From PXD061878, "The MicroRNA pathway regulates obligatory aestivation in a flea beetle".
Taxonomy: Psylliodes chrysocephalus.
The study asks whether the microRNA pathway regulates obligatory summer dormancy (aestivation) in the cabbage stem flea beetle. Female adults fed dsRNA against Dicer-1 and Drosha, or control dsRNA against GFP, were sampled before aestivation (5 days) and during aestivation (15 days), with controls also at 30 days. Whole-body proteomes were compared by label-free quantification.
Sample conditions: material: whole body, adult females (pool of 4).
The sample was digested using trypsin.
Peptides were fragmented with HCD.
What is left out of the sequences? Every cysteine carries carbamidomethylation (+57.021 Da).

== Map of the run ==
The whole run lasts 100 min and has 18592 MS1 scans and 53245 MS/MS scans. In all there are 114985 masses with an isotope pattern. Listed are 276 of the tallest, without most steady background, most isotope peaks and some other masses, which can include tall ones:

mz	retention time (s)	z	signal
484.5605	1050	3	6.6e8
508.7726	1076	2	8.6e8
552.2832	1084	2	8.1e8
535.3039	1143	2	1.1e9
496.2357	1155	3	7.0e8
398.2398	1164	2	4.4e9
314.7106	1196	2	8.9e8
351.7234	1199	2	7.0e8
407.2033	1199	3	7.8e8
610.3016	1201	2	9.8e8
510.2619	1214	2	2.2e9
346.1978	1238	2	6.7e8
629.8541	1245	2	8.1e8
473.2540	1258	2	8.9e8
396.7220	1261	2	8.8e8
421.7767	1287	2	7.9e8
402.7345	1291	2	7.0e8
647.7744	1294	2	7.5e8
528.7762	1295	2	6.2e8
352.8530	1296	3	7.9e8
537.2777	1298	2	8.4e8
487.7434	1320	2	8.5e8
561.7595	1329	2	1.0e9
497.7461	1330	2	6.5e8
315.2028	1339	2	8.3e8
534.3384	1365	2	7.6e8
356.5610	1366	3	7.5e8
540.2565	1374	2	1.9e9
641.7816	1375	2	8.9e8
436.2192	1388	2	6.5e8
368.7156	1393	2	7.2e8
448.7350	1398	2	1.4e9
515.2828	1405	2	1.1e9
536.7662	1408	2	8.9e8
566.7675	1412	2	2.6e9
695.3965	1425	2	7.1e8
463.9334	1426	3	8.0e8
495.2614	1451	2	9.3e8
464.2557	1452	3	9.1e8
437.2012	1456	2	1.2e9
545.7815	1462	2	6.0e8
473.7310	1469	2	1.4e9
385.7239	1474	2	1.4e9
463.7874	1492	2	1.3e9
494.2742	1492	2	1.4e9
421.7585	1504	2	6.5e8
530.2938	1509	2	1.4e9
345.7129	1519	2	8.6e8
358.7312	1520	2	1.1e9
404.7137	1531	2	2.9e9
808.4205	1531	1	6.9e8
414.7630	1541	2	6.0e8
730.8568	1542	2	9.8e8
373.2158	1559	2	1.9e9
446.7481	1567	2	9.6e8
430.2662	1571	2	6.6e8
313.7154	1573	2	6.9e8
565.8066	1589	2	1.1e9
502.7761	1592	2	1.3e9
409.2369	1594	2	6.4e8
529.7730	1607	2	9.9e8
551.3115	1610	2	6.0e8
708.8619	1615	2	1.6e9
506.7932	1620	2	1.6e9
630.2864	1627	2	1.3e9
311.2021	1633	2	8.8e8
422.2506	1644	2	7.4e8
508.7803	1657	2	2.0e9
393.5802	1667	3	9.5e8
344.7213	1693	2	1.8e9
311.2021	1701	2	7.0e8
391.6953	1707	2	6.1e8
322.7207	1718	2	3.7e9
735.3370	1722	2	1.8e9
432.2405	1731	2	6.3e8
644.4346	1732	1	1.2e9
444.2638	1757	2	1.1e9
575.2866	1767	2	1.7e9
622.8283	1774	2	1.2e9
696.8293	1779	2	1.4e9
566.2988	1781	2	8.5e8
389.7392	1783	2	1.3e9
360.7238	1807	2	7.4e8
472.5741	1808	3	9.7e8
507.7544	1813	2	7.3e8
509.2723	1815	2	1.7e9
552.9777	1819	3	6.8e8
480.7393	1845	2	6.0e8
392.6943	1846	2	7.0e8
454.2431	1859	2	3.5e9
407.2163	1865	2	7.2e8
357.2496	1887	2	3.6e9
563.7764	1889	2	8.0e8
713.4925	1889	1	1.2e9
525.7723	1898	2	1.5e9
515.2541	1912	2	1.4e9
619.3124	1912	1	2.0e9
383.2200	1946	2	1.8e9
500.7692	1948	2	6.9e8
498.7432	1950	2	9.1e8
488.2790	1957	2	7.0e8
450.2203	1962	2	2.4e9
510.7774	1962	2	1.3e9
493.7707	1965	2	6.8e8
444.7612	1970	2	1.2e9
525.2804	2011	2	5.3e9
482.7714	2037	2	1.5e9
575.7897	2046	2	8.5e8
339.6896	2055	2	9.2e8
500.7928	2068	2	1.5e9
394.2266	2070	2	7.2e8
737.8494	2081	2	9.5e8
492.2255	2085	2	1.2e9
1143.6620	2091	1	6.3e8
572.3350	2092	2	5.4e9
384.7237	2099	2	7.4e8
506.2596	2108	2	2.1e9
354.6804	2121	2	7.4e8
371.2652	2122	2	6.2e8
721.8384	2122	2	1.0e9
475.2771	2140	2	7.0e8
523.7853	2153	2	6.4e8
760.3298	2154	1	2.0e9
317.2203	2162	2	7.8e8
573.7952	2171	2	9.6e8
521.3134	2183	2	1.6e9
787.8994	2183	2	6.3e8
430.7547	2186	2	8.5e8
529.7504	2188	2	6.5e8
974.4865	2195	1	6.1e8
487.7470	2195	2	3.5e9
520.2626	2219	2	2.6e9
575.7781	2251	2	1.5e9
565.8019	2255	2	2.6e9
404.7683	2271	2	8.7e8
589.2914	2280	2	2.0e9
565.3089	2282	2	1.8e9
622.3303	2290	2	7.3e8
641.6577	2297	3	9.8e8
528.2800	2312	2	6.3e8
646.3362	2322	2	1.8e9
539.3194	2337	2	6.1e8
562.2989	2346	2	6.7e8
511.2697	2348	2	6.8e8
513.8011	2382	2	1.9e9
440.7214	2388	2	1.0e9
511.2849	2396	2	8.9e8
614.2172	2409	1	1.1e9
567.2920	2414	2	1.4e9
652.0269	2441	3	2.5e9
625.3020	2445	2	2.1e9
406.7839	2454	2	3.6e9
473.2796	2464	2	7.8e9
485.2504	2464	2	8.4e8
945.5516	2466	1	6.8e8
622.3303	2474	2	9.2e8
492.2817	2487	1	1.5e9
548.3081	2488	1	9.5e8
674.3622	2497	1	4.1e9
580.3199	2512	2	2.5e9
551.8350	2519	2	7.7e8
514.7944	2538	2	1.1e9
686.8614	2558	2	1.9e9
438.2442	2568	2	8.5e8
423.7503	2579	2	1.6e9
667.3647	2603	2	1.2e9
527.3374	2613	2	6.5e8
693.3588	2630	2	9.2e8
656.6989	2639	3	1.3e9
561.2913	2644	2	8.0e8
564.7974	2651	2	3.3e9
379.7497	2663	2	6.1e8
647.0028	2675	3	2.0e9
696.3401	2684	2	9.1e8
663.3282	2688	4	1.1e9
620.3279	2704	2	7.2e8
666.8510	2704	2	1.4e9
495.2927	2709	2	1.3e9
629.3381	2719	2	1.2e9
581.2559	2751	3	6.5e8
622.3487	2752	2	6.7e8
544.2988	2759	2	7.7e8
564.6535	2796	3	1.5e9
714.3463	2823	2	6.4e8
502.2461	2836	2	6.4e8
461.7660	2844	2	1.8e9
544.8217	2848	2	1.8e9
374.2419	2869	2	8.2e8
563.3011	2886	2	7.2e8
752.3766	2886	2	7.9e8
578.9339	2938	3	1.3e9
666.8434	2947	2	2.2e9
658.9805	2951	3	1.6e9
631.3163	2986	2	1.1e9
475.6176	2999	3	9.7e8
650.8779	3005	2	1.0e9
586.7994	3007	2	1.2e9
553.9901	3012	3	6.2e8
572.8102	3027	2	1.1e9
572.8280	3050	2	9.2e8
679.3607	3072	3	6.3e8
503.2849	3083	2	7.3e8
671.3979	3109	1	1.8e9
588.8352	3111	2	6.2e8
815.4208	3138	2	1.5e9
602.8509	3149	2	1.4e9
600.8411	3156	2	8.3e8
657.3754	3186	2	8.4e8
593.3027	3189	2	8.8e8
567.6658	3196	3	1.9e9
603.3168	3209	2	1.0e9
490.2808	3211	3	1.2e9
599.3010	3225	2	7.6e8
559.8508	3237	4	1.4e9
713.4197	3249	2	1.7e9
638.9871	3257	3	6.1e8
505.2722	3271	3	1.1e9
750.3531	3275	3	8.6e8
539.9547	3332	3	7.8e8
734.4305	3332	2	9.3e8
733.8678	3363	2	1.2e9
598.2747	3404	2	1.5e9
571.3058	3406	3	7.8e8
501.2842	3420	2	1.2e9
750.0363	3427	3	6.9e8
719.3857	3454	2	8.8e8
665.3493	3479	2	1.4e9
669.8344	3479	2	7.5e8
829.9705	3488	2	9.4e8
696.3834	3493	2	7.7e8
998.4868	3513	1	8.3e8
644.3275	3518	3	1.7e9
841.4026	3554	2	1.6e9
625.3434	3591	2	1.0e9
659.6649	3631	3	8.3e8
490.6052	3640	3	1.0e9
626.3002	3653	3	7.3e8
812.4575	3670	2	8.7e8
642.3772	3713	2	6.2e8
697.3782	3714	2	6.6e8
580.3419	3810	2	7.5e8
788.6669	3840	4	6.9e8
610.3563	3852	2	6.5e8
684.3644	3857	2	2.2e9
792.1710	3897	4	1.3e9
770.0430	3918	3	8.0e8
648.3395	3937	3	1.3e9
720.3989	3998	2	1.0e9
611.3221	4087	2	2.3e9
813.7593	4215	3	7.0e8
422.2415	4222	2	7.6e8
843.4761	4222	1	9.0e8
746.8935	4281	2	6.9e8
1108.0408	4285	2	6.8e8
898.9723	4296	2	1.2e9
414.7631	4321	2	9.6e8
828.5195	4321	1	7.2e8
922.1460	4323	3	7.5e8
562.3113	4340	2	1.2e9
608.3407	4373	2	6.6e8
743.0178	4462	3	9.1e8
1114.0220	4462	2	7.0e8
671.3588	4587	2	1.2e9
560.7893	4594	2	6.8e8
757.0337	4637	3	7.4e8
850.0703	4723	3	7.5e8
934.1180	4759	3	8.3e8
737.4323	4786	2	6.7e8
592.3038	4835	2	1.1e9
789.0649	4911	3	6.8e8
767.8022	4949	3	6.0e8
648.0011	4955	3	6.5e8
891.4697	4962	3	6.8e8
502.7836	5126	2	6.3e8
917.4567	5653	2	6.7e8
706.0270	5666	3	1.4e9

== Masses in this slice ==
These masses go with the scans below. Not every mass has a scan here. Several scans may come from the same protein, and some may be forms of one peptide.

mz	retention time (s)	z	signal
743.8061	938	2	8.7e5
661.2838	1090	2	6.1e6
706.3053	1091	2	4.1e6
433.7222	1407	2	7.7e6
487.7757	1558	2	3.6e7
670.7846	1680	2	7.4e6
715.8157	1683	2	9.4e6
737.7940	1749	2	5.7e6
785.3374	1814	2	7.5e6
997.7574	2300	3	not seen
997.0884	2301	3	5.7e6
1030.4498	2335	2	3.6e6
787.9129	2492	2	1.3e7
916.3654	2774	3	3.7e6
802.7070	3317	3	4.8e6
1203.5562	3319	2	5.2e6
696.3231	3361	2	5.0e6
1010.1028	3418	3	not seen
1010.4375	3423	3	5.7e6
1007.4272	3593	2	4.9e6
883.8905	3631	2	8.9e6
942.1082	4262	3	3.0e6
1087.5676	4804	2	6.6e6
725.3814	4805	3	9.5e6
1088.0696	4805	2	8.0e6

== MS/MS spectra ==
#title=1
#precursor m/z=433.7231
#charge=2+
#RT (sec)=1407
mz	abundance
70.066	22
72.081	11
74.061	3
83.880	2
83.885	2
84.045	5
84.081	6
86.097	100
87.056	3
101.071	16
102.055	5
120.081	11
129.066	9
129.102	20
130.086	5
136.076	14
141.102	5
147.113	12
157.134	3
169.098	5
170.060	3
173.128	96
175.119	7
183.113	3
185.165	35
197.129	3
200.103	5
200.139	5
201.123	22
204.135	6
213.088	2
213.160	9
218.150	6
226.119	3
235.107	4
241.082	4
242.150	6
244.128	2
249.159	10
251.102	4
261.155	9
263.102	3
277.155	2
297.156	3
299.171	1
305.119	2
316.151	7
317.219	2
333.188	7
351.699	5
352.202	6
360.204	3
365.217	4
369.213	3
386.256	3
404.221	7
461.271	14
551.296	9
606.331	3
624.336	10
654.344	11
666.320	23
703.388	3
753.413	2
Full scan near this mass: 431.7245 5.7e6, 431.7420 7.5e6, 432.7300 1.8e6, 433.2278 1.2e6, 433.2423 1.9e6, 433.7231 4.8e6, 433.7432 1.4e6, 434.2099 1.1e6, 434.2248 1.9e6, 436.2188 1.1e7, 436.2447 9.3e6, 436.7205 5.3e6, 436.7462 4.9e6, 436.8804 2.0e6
Assignments:
ion	m/z
y_1 +R	175.119
y_3 +GT	333.188
y_4 +A	404.221
y_5 +F	551.296
y_6 +D	666.320
b_2 +SI	201.123
b_3 +D	316.151
b_2-H2O	183.113
a_2	173.128
internal AG-CO	101.071
internal AG	129.066
internal DF-CO	235.107
internal DF	263.102
imm. T	74.061
imm. L/I	86.097
imm. F	120.081
Top hit: SIDFAGTR
Estimated confidence: likely
From: Papilin (PSYICH_LOCUS11658, A0A9P0D704), if the peptide is right

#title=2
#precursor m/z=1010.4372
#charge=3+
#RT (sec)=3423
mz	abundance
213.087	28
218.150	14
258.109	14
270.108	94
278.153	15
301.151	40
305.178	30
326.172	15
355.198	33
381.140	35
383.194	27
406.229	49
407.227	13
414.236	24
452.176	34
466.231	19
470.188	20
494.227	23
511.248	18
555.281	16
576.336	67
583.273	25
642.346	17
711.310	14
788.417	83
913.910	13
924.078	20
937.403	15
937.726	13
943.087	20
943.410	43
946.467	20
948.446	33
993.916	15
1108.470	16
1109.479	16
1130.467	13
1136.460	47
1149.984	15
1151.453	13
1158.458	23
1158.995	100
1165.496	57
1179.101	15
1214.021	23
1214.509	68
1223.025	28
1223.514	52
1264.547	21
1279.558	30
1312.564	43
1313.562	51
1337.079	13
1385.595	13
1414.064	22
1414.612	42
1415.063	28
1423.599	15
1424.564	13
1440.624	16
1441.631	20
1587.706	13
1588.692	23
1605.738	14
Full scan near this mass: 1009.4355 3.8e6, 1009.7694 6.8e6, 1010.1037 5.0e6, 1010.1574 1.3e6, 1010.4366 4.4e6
Assignments:
ion	m/z
y_2 +AK	218.150
y_3 +S	305.178
y_4 +T	406.229
y_6 +GI	576.336
y_8 +PD	788.417
y_9 +C	948.446
y_10 +C	1108.470
y_11 +G	1165.496
y_12 +F	1312.564
y_13 +Q[+0.9840]	1441.631
y_14 +F	1588.692
y_16++ +HT	913.910
y_17++ +C	993.916
y_19++ +CL	1130.467
y_20++ +G	1158.995
y_21++ +Q	1223.025
y_22++ +L	1279.558
y_23++ +D	1337.079
y_24++ +P	1385.595
b_3 +AEG	258.109
b_5 +PD	470.188
b_6 +L	583.273
y_13-H2O	1423.599
y_13-NH3	1424.564
y_20-H2O++	1149.984
y_21-H2O++	1214.021
y_21-NH3++	1214.509
b_5-H2O	452.176
b_13-H2O++	711.310
a_6	555.281
internal PD	213.087
internal GPD	270.108
internal PDL	326.172
internal GPDL	383.194
y_10 isotope	1109.479
y_12 isotope	1313.562
Top hit: AEGPDLQGCLCHTFQ[+0.9840]FGCCPDGITSAK with an M+2 precursor
Estimated confidence: very likely
From: Papilin (PSYICH_LOCUS11658, A0A9P0D704)

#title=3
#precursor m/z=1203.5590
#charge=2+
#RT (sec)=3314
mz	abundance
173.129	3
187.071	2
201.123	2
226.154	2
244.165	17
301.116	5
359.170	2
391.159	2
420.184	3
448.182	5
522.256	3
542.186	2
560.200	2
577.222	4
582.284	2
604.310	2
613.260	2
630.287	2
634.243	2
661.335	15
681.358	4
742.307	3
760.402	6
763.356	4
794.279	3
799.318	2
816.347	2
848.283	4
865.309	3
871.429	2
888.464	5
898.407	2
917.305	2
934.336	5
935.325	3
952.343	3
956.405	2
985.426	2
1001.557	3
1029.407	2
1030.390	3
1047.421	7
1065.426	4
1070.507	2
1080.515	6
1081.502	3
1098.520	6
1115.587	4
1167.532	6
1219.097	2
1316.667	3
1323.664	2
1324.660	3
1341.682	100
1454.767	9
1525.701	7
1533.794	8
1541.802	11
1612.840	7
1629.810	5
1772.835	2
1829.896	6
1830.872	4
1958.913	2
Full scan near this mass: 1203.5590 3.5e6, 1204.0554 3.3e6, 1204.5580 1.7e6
Assignments:
ion	m/z
y_2 +PK	244.165
y_5 +CSI	604.310
y_6 +G	661.335
y_7 +V	760.402
y_8 +Q	888.464
y_9 +L	1001.557
y_10 +N	1115.587
y_12 +PE	1341.682
y_13 +I	1454.767
y_14 +S	1541.802
y_15 +A	1612.840
y_16 +C	1772.835
y_17 +G	1829.896
y_18 +E	1958.913
b_2 +GE	187.071
b_3 +N	301.116
b_4 +F	448.182
b_5 +E	577.222
b_6 +G	634.243
b_7 +C	794.279
b_8 +A	865.309
b_9 +S	952.343
b_10 +I	1065.426
y_2-H2O	226.154
y_8-NH3	871.429
y_12-H2O	1323.664
y_12-NH3	1324.660
b_5-NH3	560.200
b_8-NH3	848.283
b_9-H2O	934.336
b_9-NH3	935.325
b_10-H2O	1047.421
a_4	420.184
internal SI-CO	173.129
internal SI	201.123
internal ENF	391.159
internal PENLQ	582.284
internal PENLQV	681.358
Top hit: GENFEGCASIPENLQVGCSIPK
Estimated confidence: near certain
From: Papilin (PSYICH_LOCUS11658, A0A9P0D704)

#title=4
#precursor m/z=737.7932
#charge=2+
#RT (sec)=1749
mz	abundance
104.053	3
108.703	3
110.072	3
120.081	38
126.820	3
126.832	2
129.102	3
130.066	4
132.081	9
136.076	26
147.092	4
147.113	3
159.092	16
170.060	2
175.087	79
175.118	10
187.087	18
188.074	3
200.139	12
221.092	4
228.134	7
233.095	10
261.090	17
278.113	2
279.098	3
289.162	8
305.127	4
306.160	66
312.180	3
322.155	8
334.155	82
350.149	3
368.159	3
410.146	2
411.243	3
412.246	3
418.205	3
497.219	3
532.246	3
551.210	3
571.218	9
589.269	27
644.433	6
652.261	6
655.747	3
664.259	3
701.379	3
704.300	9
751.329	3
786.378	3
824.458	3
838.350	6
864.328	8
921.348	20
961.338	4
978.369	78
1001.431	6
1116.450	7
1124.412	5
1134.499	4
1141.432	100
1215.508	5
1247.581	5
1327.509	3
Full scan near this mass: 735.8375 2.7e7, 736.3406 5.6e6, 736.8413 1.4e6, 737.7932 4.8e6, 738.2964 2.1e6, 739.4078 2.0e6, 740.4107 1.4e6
Assignments:
ion	m/z
y_1 +R	175.118
y_2 +N	289.162
y_3 +E	418.205
y_4 +N	532.246
y_5 +G	589.269
y_6 +D	704.300
y_7 +C	864.328
y_8 +G	921.348
y_9 +G	978.369
y_10 +Y	1141.432
y_10++	571.218
y_11 +W	1327.509
y_11++	664.259
b_2 +FW	334.155
b_3 +Y	497.219
y_9-NH3	961.338
y_10-NH3	1124.412
y_11-NH3++	655.747
a_2	306.160
internal YG	221.092
internal YGG	278.113
internal WY-CO	322.155
internal WY	350.149
imm. F	120.081
imm. Y	136.076
imm. W	159.092
Top hit: FWYGGCDGNENR
Estimated confidence: near certain
From: Papilin (PSYICH_LOCUS11658, A0A9P0D704)

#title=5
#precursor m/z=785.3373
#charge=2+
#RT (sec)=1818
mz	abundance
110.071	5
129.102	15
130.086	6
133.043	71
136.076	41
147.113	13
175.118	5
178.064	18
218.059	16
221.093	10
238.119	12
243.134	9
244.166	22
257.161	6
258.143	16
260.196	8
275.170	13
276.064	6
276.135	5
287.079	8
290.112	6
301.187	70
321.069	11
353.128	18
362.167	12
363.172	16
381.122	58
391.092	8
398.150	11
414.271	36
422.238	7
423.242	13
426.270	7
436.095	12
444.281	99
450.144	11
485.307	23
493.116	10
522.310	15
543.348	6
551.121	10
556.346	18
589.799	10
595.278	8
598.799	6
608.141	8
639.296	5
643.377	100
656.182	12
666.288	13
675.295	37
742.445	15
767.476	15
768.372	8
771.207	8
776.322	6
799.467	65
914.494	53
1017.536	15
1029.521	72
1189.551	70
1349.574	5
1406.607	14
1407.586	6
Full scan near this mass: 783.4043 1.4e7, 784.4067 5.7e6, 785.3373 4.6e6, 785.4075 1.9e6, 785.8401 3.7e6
Assignments:
ion	m/z
y_1 +K	147.113
y_2 +P	244.166
y_3 +G	301.187
y_4 +L	414.271
y_5 +A	485.307
y_6 +A	556.346
y_7 +S	643.377
y_8 +V	742.445
y_9 +G	799.467
y_10 +D	914.494
y_11 +D	1029.521
y_12 +C	1189.551
y_12++	595.278
y_13 +C	1349.574
y_13++	675.295
y_14 +G	1406.607
b_2 +YG	221.093
b_3 +C	381.122
b_5 +CD	656.182
b_6 +D	771.207
y_1-H2O	129.102
y_1-NH3	130.086
y_13-H2O++	666.288
a_3	353.128
internal GC	218.059
internal VSA	258.143
internal CD	276.064
internal CC	321.069
internal CDD	391.092
internal CCD	436.095
internal GCCD	493.116
internal CCDD	551.121
imm. C(cam)	133.043
imm. Y	136.076
Top hit: YGCCDDGVSAALGPK
Estimated confidence: near certain
From: Papilin (PSYICH_LOCUS11658, A0A9P0D704)

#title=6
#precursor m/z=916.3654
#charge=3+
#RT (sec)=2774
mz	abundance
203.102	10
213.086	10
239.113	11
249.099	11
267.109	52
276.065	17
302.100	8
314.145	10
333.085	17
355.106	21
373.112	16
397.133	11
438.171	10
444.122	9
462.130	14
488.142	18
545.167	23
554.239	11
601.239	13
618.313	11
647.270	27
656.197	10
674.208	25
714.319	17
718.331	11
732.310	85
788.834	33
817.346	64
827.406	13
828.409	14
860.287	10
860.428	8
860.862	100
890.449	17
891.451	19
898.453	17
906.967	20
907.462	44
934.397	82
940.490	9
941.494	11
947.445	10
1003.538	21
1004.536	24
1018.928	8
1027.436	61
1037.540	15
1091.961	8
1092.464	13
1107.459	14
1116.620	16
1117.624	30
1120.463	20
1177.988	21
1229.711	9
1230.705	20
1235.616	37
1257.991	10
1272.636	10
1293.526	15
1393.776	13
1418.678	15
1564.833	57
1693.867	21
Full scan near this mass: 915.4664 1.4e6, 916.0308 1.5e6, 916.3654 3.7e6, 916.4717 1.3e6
Assignments:
ion	m/z
y_7	732.310
y_9 +SK	947.445
y_10 +C	1107.459
y_10++	554.239
y_12 +GE	1293.526
y_12++	647.270
y_14++ +PW	788.834
y_15++ +G	817.346
y_16++ +S	860.862
y_17++ +F	934.397
y_18++ +W	1027.436
y_19++ +E	1091.961
y_20++ +G	1120.463
y_21++ +D	1177.988
y_22++ +C	1257.991
y_18-NH3++	1018.928
b_2-H2O	213.086
b_3-H2O	373.112
b_4-H2O	488.142
b_5-H2O	545.167
b_6-H2O	674.208
b_7-H2O	860.287
a_2	203.102
internal CD	276.065
internal DGE	302.100
internal CDG	333.085
internal CDGE	462.130
y_19++ isotope	1092.464
Top hit: ETCDGEWFSGPWGECSKPCGGGER with an M+2 precursor
Estimated confidence: near certain
From: Papilin (PSYICH_LOCUS11658, A0A9P0D704)

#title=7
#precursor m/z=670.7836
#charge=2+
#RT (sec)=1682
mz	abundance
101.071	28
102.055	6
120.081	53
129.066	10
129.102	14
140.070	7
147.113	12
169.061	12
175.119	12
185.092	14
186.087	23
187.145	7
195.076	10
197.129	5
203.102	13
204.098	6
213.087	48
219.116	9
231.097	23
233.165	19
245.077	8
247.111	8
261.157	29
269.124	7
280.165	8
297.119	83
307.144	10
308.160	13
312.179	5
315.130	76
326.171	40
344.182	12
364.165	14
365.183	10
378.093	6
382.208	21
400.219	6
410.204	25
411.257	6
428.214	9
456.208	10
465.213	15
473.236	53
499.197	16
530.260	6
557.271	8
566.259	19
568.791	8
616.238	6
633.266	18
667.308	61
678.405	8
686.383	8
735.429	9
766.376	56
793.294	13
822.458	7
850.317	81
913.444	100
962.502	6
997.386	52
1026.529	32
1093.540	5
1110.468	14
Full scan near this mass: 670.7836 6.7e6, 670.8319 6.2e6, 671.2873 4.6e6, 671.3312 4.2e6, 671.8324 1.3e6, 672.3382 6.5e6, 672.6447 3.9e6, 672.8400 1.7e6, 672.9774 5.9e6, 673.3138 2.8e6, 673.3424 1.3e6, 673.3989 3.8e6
Assignments:
ion	m/z
y_1 +K	147.113
y_2 +N	261.157
y_4 +PD	473.236
y_5 +C	633.266
y_6 +C	793.294
y_7 +G	850.317
y_8 +F	997.386
y_8++	499.197
y_9 +L	1110.468
b_2 +ET	231.097
b_3 +L	344.182
y_1-H2O	129.102
y_4-NH3	456.208
y_5-NH3	616.238
b_2-H2O	213.087
b_3-H2O	326.171
b_5-H2O	530.260
a_1	102.055
a_2	203.102
internal GCC	378.093
imm. F	120.081
Top hit: ETLFGCCPDNK
Estimated confidence: near certain
From: Papilin (PSYICH_LOCUS11658, A0A9P0D704)

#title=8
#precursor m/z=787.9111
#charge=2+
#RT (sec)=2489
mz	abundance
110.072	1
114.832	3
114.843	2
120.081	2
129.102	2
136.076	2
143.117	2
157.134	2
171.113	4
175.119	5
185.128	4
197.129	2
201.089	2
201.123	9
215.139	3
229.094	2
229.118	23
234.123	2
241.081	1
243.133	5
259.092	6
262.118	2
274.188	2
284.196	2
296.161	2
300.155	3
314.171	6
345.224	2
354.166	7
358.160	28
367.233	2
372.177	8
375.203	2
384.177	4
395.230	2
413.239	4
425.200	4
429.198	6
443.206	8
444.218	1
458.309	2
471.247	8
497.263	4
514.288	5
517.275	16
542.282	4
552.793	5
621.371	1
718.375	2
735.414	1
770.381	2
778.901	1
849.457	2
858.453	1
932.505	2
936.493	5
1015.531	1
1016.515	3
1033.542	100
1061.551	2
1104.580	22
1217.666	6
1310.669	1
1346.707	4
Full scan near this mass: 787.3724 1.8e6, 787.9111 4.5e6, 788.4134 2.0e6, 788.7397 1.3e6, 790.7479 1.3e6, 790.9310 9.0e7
Assignments:
ion	m/z
y_1 +R	175.119
y_2 +V	274.188
y_3 +A	345.224
y_4 +L	458.309
y_5 +Y	621.371
y_6 +N	735.414
y_7 +N	849.457
y_8 +S	936.493
y_9 +P	1033.542
y_9++	517.275
y_10 +A	1104.580
y_10++	552.793
y_11 +L	1217.666
y_12 +E	1346.707
b_2 +VE	229.118
b_3 +E	358.160
b_4 +L	471.247
b_5 +A	542.282
y_9-H2O	1015.531
y_9-NH3	1016.515
a_2	201.123
a_5	514.288
parent-H2O++	778.901
internal AV-CO	143.117
internal LA-CO	157.134
internal AV	171.113
internal LA	185.128
internal EL-CO	215.139
internal NN	229.094
internal EE-H2O	241.081
internal EL	243.133
internal EE	259.092
internal LAV	284.196
internal ELA-H2O	296.161
internal ELA	314.171
internal EEL-H2O	354.166
internal EEL	372.177
imm. Y	136.076
Top hit: VEELAPSNNYLAVR
Estimated confidence: near certain
From: Papilin (PSYICH_LOCUS11658, A0A9P0D704)

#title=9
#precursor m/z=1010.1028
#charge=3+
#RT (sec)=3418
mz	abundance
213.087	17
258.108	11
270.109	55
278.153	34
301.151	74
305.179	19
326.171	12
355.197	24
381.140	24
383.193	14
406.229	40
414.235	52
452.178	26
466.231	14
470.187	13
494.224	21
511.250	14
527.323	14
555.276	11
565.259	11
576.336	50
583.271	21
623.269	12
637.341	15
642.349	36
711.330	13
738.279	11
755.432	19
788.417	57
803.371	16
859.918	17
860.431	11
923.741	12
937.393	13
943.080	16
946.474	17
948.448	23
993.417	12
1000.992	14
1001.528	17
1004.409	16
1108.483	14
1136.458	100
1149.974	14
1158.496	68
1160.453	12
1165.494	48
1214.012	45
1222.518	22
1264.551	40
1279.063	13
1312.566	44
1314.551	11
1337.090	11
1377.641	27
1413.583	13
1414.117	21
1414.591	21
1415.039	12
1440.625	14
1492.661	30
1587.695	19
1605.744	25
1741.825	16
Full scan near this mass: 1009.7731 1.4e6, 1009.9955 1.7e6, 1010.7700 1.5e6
Assignments:
ion	m/z
y_3 +SAK	305.179
y_4 +T	406.229
y_6 +GI	576.336
y_8 +PD	788.417
y_9 +C	948.448
y_10 +C	1108.483
y_11 +G	1165.494
y_12 +F	1312.566
y_13 +Q	1440.625
y_14 +F	1587.695
y_17++ +CHT	993.417
y_20++ +GCL	1158.496
y_21++ +Q	1222.518
y_22++ +L	1279.063
b_3 +AEG	258.108
b_5 +PD	470.187
b_6 +L	583.271
b_7 +Q	711.330
y_20-NH3++	1149.974
y_21-NH3++	1214.012
b_5-H2O	452.178
b_6-H2O	565.259
a_6	555.276
internal GPD	270.109
internal PDL	326.171
internal GPDL	383.193
internal PDLQG	511.250
Top hit: AEGPDLQGCLCHTFQFGCCPDGITSAK with an M+2 precursor
Estimated confidence: near certain
From: Papilin (PSYICH_LOCUS11658, A0A9P0D704)

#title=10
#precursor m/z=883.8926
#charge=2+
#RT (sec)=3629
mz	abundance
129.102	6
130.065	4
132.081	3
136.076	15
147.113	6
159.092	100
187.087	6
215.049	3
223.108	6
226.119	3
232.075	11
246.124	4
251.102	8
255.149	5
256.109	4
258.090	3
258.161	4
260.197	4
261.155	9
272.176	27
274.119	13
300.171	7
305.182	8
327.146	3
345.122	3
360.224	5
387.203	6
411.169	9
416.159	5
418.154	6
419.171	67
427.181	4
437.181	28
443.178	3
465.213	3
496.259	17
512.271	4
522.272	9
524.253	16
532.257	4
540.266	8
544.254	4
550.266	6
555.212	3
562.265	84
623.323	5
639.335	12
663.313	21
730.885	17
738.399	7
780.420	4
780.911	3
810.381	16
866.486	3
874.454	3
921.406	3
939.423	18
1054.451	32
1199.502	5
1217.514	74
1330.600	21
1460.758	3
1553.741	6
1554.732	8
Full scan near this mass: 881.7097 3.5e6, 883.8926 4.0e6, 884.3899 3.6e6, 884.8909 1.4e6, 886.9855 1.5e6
Assignments:
ion	m/z
y_1 +K	147.113
y_3 +SA	305.182
y_4 +C	465.213
y_5 +P	562.265
y_6 +T	663.313
y_7 +F	810.381
y_8 +E	939.423
y_9 +D	1054.451
y_10 +Y	1217.514
y_11 +I	1330.600
b_2 +YS	251.102
b_3 +W	437.181
b_4 +I	550.266
y_1-H2O	129.102
y_5-H2O	544.254
y_8-H2O	921.406
y_10-H2O	1199.502
b_3-H2O	419.171
b_4-H2O	532.257
a_2	223.108
a_4	522.272
internal SW-CO	246.124
internal SW-H2O	256.109
internal PC	258.090
internal WI-CO	272.176
internal SW	274.119
internal WI	300.171
internal PCS	345.122
internal SWI	387.203
internal PCSA	416.159
internal YDEF	555.212
imm. Y	136.076
imm. W	159.092
Top hit: YSWIYDEFTPCSAK
Estimated confidence: near certain
From: Papilin (PSYICH_LOCUS11658, A0A9P0D704)

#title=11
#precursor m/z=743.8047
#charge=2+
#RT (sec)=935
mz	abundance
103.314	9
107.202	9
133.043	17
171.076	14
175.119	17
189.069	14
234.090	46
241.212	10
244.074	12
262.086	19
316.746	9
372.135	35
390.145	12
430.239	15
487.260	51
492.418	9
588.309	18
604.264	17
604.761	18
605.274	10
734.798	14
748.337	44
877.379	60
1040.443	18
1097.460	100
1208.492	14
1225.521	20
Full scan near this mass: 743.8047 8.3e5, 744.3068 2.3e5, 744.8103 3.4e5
Assignments:
ion	m/z
y_1 +R	175.119
y_4 +PSA	430.239
y_5 +G	487.260
y_6 +T	588.309
y_7 +C	748.337
y_8 +E	877.379
y_9 +Y	1040.443
y_10 +G	1097.460
y_11 +Q	1225.521
b_2 +CT	262.086
b_3 +Q	390.145
y_11-NH3	1208.492
y_11-H2O++	604.264
b_2-H2O	244.074
b_3-H2O	372.135
a_1	133.043
a_2	234.090
parent-H2O++	734.798
y_11-H2O++ isotope	604.761
Top hit: CTQGYECTGPSAR
Estimated confidence: near certain
From: Papilin (PSYICH_LOCUS11658, A0A9P0D704)

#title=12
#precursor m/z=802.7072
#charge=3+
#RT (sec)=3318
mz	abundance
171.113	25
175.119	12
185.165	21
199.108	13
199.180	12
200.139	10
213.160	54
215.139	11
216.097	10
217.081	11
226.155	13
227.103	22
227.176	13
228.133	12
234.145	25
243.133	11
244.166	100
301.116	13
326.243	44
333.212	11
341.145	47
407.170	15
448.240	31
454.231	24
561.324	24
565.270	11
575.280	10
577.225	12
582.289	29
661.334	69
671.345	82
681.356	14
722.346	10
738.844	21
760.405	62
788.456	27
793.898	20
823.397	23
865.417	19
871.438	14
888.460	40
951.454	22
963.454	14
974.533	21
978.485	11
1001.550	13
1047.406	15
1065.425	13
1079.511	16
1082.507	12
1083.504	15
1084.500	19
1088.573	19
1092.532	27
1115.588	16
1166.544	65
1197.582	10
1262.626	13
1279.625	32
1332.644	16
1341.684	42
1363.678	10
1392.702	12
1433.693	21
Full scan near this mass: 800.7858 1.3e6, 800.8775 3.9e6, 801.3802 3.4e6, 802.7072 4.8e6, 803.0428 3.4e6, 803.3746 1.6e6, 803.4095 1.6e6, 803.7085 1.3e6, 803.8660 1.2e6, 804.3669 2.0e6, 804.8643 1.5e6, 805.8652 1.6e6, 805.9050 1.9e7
Same neutral mass as scan 3, in a different charge state and at about the same time. Shared peaks include scan 3's b_10, y_2, y_6, y_7, y_8, y_9, y_10 and y_12.
Assignments:
ion	m/z
y_2 +PK	244.166
y_6	661.334
y_7 +V	760.405
y_8 +Q	888.460
y_9 +L	1001.550
y_10 +N	1115.588
y_12 +PE	1341.684
y_12++	671.345
b_3 +GEN	301.116
b_5 +FE	577.225
b_10	1065.425
y_2-H2O	226.155
y_8-NH3	871.438
internal PEN	341.145
internal IPEN	454.231
internal PENLQ	582.289
internal PENLQV	681.356
Top hit: GENFEGCASIPENLQVGCSIPK
Estimated confidence: very likely
From: Papilin (PSYICH_LOCUS11658, A0A9P0D704)
Another precursor seems to contribute: AVTDENWNIIDVSK, 2+, precursor 802.40. Ions: b_2 171.113, y_2 234.145, y_3 333.212, y_4 448.240, y_5 561.324, y_7 788.456, y_8 974.533, y_9 1088.573, y_11 1332.644, y_12 1433.693

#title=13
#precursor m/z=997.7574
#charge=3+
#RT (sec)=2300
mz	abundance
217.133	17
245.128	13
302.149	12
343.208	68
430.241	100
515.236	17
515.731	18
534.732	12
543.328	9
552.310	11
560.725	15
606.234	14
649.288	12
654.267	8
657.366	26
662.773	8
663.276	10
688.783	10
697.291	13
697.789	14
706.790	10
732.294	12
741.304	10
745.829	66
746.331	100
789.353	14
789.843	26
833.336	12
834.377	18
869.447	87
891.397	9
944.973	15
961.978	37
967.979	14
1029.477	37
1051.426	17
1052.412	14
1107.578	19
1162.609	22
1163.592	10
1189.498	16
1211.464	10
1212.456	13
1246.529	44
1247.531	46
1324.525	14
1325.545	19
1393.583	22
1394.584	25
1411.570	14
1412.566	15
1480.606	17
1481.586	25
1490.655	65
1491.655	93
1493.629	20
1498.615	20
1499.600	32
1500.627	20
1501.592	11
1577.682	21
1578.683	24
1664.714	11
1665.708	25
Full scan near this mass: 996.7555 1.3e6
Assignments:
ion	m/z
y_3 +PAR	343.208
y_4 +S	430.241
y_5 +I	543.328
y_6 +N	657.366
y_8 +PD	869.447
y_9 +C	1029.477
y_9++	515.236
y_10 +C	1189.498
y_11 +G	1246.529
y_12 +F	1393.583
y_12++	697.291
y_13 +P	1490.655
y_13++	745.829
y_14 +S	1577.682
y_14++	789.353
y_15 +S	1664.714
b_9	834.377
b_10 +G	891.397
b_11 +C	1051.426
b_12 +C	1211.464
b_12++	606.234
b_13 +L	1324.525
b_13++	662.773
b_14 +S	1411.570
b_15 +S	1498.615
y_12-NH3++	688.783
b_15-H2O	1480.606
internal PF-CO	217.133
internal PF	245.128
internal PFG	302.149
b_13++ isotope	663.276
y_12++ isotope	697.789
y_13++ isotope	746.331
y_11 isotope	1247.531
y_12 isotope	1394.584
b_14 isotope	1412.566
y_13 isotope	1491.655
y_14 isotope	1578.683
y_15 isotope	1665.708
Top hit: TPAHGPSGEGCCLSSPFGCCPDNISPAR with an M+3 precursor
Estimated confidence: near certain
From: Papilin (PSYICH_LOCUS11658, A0A9P0D704)

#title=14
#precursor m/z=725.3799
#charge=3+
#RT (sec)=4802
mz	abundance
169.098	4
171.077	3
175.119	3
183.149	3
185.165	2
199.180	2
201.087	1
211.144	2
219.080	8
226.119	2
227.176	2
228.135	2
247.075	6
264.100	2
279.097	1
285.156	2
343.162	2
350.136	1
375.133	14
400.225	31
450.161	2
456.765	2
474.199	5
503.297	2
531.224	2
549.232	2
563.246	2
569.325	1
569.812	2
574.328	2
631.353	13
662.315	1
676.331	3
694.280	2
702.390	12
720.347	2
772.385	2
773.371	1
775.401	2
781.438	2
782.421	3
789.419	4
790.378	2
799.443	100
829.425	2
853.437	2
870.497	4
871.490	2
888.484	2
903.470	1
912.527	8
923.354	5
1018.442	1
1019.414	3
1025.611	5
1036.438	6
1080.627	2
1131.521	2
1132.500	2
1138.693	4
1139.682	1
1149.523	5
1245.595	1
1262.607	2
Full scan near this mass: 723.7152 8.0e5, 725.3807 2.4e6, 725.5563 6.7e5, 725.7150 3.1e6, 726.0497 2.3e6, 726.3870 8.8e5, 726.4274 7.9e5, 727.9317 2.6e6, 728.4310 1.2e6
Assignments:
ion	m/z
y_1 +R	175.119
y_4 +TNI	503.297
y_5 +A	574.328
y_6 +G	631.353
y_7 +A	702.390
y_8 +P	799.443
y_8++	400.225
y_9 +I	912.527
y_9++	456.765
y_10 +L	1025.611
y_11 +L	1138.693
b_2 +DM	247.075
b_3 +Q	375.133
b_4 +V	474.199
b_5 +G	531.224
b_6 +Y	694.280
b_8 +ND	923.354
b_9 +I	1036.438
b_10 +L	1149.523
b_11 +L	1262.607
y_8-H2O	781.438
y_8-NH3	782.421
b_9-NH3	1019.414
b_10-H2O	1131.521
b_10-NH3	1132.500
b_11-NH3	1245.595
a_2	219.080
internal PA	169.098
internal IP-CO	183.149
internal IL-CO	199.180
internal IP	211.144
internal PAG	226.119
internal IL	227.176
internal QV	228.135
internal QVG	285.156
internal NDI	343.162
internal GYND	450.161
Top hit: DMQVGYNDILLIPAGATNIR
Estimated confidence: near certain
From: Papilin (PSYICH_LOCUS11658, A0A9P0D704)

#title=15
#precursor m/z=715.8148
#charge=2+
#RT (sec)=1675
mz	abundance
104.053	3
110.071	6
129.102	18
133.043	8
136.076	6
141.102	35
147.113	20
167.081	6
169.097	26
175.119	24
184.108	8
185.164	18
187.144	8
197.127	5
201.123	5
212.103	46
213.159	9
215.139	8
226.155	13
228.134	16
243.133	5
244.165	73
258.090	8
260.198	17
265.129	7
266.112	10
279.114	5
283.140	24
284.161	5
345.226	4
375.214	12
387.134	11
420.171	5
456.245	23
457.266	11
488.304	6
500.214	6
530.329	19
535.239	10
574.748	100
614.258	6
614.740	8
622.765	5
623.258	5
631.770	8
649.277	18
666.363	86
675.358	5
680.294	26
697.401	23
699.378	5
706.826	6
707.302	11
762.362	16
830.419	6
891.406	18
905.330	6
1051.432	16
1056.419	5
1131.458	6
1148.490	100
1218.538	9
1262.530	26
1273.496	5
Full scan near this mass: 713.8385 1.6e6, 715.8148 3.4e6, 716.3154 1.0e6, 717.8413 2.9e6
Assignments:
ion	m/z
y_1 +K	147.113
y_2 +P	244.165
y_4 +CM	535.239
y_5 +N	649.277
y_6 +L	762.362
y_7 +E	891.406
y_8 +C	1051.432
y_9 +P	1148.490
y_9++	574.748
y_10 +N	1262.530
y_10++	631.770
y_11++ +P	680.294
b_2 +AP	169.097
b_3 +N	283.140
b_9	1056.419
y_1-H2O	129.102
y_2-H2O	226.155
y_9-NH3	1131.458
y_10-H2O++	622.765
y_10-NH3++	623.258
b_3-H2O	265.129
b_3-NH3	266.112
a_2	141.102
parent-NH3++	707.302
internal PN-CO	184.108
internal PN	212.103
internal EL-CO	215.139
internal LN	228.134
internal EL	243.133
internal PC	258.090
internal PCE	387.134
internal PCEL	500.214
internal PCELN	614.258
imm. M	104.053
imm. C(cam)	133.043
Top hit: APNPCELNCMPK
Estimated confidence: near certain
From: Papilin (PSYICH_LOCUS11658, A0A9P0D704)

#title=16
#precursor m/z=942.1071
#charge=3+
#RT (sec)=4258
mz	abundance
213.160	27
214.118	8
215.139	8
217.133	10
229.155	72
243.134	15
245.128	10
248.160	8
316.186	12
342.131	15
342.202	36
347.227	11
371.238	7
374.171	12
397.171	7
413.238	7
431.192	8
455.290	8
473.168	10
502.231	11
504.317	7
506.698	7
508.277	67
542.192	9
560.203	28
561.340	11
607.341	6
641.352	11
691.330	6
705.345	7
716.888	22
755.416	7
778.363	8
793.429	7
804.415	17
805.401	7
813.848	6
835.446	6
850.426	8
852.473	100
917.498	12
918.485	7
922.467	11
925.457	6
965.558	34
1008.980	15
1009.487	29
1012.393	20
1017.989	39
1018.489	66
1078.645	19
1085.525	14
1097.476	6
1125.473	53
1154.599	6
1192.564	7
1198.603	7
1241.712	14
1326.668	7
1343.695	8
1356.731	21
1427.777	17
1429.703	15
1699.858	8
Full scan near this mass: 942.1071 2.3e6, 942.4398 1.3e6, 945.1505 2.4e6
Assignments:
ion	m/z
y_2 +TK	248.160
y_4 +PY	508.277
y_5 +V	607.341
y_6 +W	793.429
y_7 +E	922.467
y_8 +Y	1085.525
y_9 +L	1198.603
y_11 +GA	1326.668
y_14 +PFE	1699.858
y_14++	850.426
b_9	1012.393
b_9++	506.698
b_10 +I	1125.473
b_15++	813.848
a_10	1097.476
internal PFE	374.171
internal PFEG	431.192
internal PFEGA	502.231
Top hit: SQQCADHNAIPFEGALYEWVPYTK
Estimated confidence: very likely
From: Papilin (PSYICH_LOCUS11658, A0A9P0D704)

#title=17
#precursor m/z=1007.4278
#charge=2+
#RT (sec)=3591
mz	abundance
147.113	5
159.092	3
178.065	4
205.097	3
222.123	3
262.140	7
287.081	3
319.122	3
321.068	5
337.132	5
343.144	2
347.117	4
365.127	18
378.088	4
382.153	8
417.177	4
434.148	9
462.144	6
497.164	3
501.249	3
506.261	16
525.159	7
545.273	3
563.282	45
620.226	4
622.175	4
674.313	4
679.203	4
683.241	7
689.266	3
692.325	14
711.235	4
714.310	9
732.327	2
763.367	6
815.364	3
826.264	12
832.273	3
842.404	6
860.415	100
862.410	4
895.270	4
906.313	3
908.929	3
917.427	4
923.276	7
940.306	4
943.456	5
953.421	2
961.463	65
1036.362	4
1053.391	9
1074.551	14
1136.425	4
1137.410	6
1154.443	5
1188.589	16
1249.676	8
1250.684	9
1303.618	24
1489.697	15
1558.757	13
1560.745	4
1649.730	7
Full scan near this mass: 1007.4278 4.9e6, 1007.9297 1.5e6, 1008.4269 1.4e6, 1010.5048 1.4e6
Assignments:
ion	m/z
y_1 +K	147.113
y_2 +D	262.140
y_4 +PF	506.261
y_5 +G	563.282
y_6 +E	692.325
y_7 +A	763.367
y_8 +P	860.415
y_9 +T	961.463
y_10 +I	1074.551
y_11 +N	1188.589
y_12 +D	1303.618
y_13 +W	1489.697
y_14 +C	1649.730
b_2 +FG	205.097
b_3 +C	365.127
b_4 +C	525.159
b_5 +W	711.235
b_6 +D	826.264
b_7 +N	940.306
b_8 +I	1053.391
b_9 +T	1154.443
y_5-H2O	545.273
y_6-H2O	674.313
y_8-H2O	842.404
y_9-H2O	943.456
b_3-H2O	347.117
b_7-NH3	923.276
b_8-NH3	1036.362
b_9-H2O	1136.425
b_9-NH3	1137.410
a_3	337.132
a_4	497.164
a_5	683.241
internal CC	321.068
internal GCC	378.088
internal GPFD	417.177
internal CWD	462.144
internal CCWD	622.175
imm. W	159.092
Top hit: FGCCWDNITPAEGPFDK
Estimated confidence: near certain
From: Papilin (PSYICH_LOCUS11658, A0A9P0D704)

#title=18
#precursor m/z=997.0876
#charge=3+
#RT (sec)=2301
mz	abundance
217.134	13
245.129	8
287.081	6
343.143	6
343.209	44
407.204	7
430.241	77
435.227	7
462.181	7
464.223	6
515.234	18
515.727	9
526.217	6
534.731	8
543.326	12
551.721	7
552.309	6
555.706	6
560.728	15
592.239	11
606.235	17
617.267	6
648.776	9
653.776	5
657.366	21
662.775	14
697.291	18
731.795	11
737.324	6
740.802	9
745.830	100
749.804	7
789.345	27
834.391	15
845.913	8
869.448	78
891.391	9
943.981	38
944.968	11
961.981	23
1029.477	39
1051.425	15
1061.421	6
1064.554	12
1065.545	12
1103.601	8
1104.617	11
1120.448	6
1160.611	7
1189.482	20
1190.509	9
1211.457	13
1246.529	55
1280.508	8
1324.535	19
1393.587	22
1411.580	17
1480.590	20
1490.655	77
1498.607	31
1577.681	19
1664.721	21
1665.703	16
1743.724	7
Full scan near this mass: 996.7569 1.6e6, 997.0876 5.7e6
Assignments:
ion	m/z
y_3 +PAR	343.209
y_4 +S	430.241
y_5 +I	543.326
y_6 +N	657.366
y_8 +PD	869.448
y_8++	435.227
y_9 +C	1029.477
y_11 +GC	1246.529
y_12 +F	1393.587
y_13 +P	1490.655
y_13++	745.830
y_14 +S	1577.681
y_14++	789.345
y_15 +S	1664.721
b_4	407.204
b_5 +G	464.223
b_10	891.391
b_11 +C	1051.425
b_11++	526.217
b_12 +C	1211.457
b_12++	606.235
b_13 +L	1324.535
b_13++	662.775
b_14 +S	1411.580
b_15 +S	1498.607
b_15++	749.804
b_15-H2O	1480.590
b_15-H2O++	740.802
internal PF-CO	217.134
internal PF	245.129
internal PFGC	462.181
Top hit: TPAHGPSGEGCCLSSPFGCCPDNISPAR with an M+1 precursor
Estimated confidence: near certain
From: Papilin (PSYICH_LOCUS11658, A0A9P0D704)

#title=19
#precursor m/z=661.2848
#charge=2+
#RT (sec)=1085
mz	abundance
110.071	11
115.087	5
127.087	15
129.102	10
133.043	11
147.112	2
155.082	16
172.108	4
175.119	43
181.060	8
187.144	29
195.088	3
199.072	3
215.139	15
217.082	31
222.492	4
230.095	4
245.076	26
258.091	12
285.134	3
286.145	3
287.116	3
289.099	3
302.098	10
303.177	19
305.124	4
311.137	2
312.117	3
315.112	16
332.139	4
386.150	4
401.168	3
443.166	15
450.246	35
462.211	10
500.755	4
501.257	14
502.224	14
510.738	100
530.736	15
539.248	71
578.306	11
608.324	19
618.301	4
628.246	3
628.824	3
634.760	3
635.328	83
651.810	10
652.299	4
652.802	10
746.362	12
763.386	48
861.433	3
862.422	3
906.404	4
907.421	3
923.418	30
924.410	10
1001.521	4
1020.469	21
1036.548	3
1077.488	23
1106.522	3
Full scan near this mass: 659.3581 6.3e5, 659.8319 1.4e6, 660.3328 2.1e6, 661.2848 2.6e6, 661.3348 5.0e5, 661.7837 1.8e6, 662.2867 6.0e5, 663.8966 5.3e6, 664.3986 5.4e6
Assignments:
ion	m/z
y_1 +R	175.119
y_2 +Q	303.177
y_3 +F	450.246
y_4 +Q	578.306
y_5 +G	635.328
y_6 +Q	763.386
y_7 +C	923.418
y_7++	462.211
y_8 +P	1020.469
y_8++	510.738
y_9 +G	1077.488
y_9++	539.248
b_2 +DE	245.076
b_3 +G	302.098
y_5-NH3	618.301
y_6-NH3	746.362
y_8-NH3++	502.224
y_9-NH3++	530.736
a_2	217.082
internal GP-CO	127.087
internal GP	155.082
internal PC-CO	230.095
internal PC	258.091
internal CQ	289.099
internal GPC	315.112
internal PCQ	386.150
imm. C(cam)	133.043
Top hit: DEGPCQGQFQR
Estimated confidence: near certain
From: Papilin (PSYICH_LOCUS11658, A0A9P0D704)

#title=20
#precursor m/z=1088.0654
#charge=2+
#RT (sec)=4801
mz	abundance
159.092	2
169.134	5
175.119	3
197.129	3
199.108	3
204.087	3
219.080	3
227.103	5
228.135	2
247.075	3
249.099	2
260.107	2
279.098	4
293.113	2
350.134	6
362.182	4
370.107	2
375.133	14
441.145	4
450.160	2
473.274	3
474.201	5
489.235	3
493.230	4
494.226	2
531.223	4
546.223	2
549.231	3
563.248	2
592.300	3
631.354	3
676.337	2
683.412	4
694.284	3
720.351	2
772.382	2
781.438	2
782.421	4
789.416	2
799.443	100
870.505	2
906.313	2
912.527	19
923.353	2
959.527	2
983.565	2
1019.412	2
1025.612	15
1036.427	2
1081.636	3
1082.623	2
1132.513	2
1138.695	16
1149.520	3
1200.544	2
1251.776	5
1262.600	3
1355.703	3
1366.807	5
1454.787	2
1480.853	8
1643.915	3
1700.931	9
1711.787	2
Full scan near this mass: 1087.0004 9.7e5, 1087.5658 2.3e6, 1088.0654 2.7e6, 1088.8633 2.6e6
Assignments:
ion	m/z
y_1 +R	175.119
y_6	631.354
y_8 +PA	799.443
y_9 +I	912.527
y_10 +L	1025.612
y_11 +L	1138.695
y_12 +I	1251.776
y_13 +D	1366.807
y_14 +N	1480.853
y_15 +Y	1643.915
y_16 +G	1700.931
b_2 +DM	247.075
b_3 +Q	375.133
b_4 +V	474.201
b_5 +G	531.223
b_6 +Y	694.284
b_8 +ND	923.353
b_10 +IL	1149.520
b_11 +L	1262.600
y_8-H2O	781.438
y_8-NH3	782.421
b_9-NH3	1019.412
a_2	219.080
internal QV	228.135
internal MQ	260.107
internal GYND	450.160
Top hit: DMQVGYNDILLIPAGATNIR with an M+1 precursor
Estimated confidence: near certain
From: Papilin (PSYICH_LOCUS11658, A0A9P0D704)

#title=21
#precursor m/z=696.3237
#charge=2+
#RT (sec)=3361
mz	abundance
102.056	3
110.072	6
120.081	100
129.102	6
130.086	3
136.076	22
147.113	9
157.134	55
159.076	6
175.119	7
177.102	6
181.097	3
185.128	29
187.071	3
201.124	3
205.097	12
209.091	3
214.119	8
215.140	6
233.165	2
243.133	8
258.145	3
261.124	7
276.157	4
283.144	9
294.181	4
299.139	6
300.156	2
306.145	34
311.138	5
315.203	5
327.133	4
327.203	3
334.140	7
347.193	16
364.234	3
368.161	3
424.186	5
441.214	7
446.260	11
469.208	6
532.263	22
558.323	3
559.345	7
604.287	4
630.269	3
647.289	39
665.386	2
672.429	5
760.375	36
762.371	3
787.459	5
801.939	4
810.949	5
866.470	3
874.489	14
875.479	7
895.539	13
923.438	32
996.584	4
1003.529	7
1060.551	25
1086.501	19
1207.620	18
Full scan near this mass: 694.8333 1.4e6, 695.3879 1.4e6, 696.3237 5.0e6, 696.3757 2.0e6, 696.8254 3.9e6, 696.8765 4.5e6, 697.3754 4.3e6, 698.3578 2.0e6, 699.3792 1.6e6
Assignments:
ion	m/z
y_1 +R	175.119
y_4 +GNW	532.263
y_5 +N[+0.9840]	647.289
y_6 +L	760.375
y_7 +Y	923.438
y_8 +Y	1086.501
b_2 +TG	159.076
b_3 +F	306.145
b_4 +Y	469.208
y_5-NH3	630.269
a_4	441.214
internal GF-CO	177.102
internal GF	205.097
internal FY-CO	283.144
internal YY-CO	299.139
internal FY	311.138
internal YY	327.133
internal GFY	368.161
imm. F	120.081
imm. Y	136.076
Top hit: TGFYYLN[+0.9840]GNWR
Estimated confidence: near certain
From: Papilin (PSYICH_LOCUS11658, A0A9P0D704)

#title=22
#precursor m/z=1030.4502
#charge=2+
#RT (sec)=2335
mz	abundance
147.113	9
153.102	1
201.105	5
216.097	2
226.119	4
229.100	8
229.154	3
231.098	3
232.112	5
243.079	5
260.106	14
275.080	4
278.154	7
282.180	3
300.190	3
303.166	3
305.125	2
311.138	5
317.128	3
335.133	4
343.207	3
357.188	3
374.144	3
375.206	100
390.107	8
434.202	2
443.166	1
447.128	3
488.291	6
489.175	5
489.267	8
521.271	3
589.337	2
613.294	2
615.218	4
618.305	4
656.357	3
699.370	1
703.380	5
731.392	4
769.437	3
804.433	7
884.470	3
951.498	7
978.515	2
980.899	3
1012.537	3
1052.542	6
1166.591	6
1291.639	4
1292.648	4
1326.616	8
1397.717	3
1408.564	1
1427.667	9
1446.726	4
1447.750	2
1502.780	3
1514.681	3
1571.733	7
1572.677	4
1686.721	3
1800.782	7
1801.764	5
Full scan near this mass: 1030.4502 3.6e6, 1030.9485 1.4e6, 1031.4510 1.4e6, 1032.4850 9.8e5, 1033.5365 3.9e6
Assignments:
ion	m/z
y_1 +K	147.113
y_2 +M	278.154
y_3 +P	375.206
y_4 +I	488.291
y_5 +T	589.337
y_6 +N	703.380
y_7 +T	804.433
y_8 +F	951.498
y_9 +T	1052.542
y_10 +N	1166.591
y_11 +C	1326.616
y_12 +T	1427.667
y_13 +S	1514.681
y_14 +G	1571.733
y_17 +GGD	1800.782
b_2 +VC	260.106
b_3 +G	317.128
b_4 +G	374.144
b_5 +D	489.175
b_7-H2O	615.218
a_2	232.112
internal PM-CO	201.105
internal NT	216.097
internal PM	229.100
internal CN	275.080
internal CGGD	390.107
Top hit: VCGGDGSTCNTFTNTIPMK
Estimated confidence: near certain
From: Papilin (PSYICH_LOCUS11658, A0A9P0D704)

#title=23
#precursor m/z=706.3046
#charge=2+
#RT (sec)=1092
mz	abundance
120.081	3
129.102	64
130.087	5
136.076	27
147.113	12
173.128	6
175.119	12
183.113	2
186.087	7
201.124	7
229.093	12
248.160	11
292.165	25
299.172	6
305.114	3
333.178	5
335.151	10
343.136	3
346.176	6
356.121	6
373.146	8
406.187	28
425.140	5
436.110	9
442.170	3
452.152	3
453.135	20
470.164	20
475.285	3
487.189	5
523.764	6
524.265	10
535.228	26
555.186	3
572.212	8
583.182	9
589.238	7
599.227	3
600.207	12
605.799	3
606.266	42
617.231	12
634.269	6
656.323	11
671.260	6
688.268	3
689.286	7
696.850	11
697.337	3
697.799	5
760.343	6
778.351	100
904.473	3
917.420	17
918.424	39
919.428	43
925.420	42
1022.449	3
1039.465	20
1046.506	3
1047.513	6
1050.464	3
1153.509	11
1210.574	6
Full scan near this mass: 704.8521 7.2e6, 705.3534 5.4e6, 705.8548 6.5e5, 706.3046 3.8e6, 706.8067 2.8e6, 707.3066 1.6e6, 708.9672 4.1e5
Assignments:
ion	m/z
y_1 +R	175.119
y_2 +C	335.151
y_3 +A	406.187
y_4 +E	535.228
y_5 +A	606.266
y_7 +AT	778.351
y_8 +F	925.420
y_9 +N	1039.465
y_10 +N	1153.509
b_4	373.146
b_5 +N	487.189
y_5-NH3	589.238
y_7-H2O	760.343
b_4-NH3	356.121
b_5-NH3	470.164
b_6-NH3	617.231
b_7-NH3	688.268
parent-NH3++	697.799
internal NN	229.093
internal NNN	343.136
imm. F	120.081
Top hit: GSNNNFATAEACR
Estimated confidence: near certain
From: Papilin (PSYICH_LOCUS11658, A0A9P0D704)

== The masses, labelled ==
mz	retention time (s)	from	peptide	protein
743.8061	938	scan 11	CTQGYECTGPSAR	Papilin (A0A9P0D704)
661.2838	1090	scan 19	DEGPCQGQFQR	Papilin (A0A9P0D704)
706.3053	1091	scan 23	GSNNNFATAEACR	Papilin (A0A9P0D704)
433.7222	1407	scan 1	SIDFAGTR (uncertain)	Papilin (A0A9P0D704), if the peptide is right
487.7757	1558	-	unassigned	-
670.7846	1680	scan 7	ETLFGCCPDNK	Papilin (A0A9P0D704)
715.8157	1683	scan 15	APNPCELNCMPK	Papilin (A0A9P0D704)
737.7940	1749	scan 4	FWYGGCDGNENR	Papilin (A0A9P0D704)
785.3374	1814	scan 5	YGCCDDGVSAALGPK	Papilin (A0A9P0D704)
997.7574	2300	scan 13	TPAHGPSGEGCCLSSPFGCCPDNISPAR with an M+3 precursor	Papilin (A0A9P0D704)
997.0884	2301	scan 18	TPAHGPSGEGCCLSSPFGCCPDNISPAR with an M+1 precursor	Papilin (A0A9P0D704)
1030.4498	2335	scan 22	VCGGDGSTCNTFTNTIPMK	Papilin (A0A9P0D704)
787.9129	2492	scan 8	VEELAPSNNYLAVR	Papilin (A0A9P0D704)
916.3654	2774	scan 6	ETCDGEWFSGPWGECSKPCGGGER with an M+2 precursor	Papilin (A0A9P0D704)
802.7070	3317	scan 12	GENFEGCASIPENLQVGCSIPK	Papilin (A0A9P0D704)
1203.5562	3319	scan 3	GENFEGCASIPENLQVGCSIPK	Papilin (A0A9P0D704)
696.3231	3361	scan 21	TGFYYLN[+0.9840]GNWR	Papilin (A0A9P0D704)
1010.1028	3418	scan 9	AEGPDLQGCLCHTFQFGCCPDGITSAK with an M+2 precursor	Papilin (A0A9P0D704)
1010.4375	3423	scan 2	AEGPDLQGCLCHTFQ[+0.9840]FGCCPDGITSAK with an M+2 precursor	Papilin (A0A9P0D704)
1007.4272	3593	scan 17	FGCCWDNITPAEGPFDK	Papilin (A0A9P0D704)
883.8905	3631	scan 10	YSWIYDEFTPCSAK	Papilin (A0A9P0D704)
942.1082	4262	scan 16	SQQCADHNAIPFEGALYEWVPYTK	Papilin (A0A9P0D704)
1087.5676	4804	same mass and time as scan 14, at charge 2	DMQVGYNDILLIPAGATNIR	Papilin (A0A9P0D704)
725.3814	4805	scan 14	DMQVGYNDILLIPAGATNIR	Papilin (A0A9P0D704)
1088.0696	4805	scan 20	DMQVGYNDILLIPAGATNIR with an M+1 precursor	Papilin (A0A9P0D704)

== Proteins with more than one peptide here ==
- Scans 2, 3, 4, 5, 6, 7, 8, 9, 10, 11, 12, 13, 14, 15, 16, 17, 18, 19, 20, 21, 22 and 23: 18 peptides of Papilin (PSYICH_LOCUS11658, A0A9P0D704). These scans cover residues 129-141, 158-193, 244-296, 299-309, 379-392, 678-701, 1301-1317, 1330-1344, 1355-1365, 1482-1509, 1558-1584, 1635-1656, 1680-1691, 1775-1785 and 1805-1817 of its 2867 residues. Scan 1 may belong here too.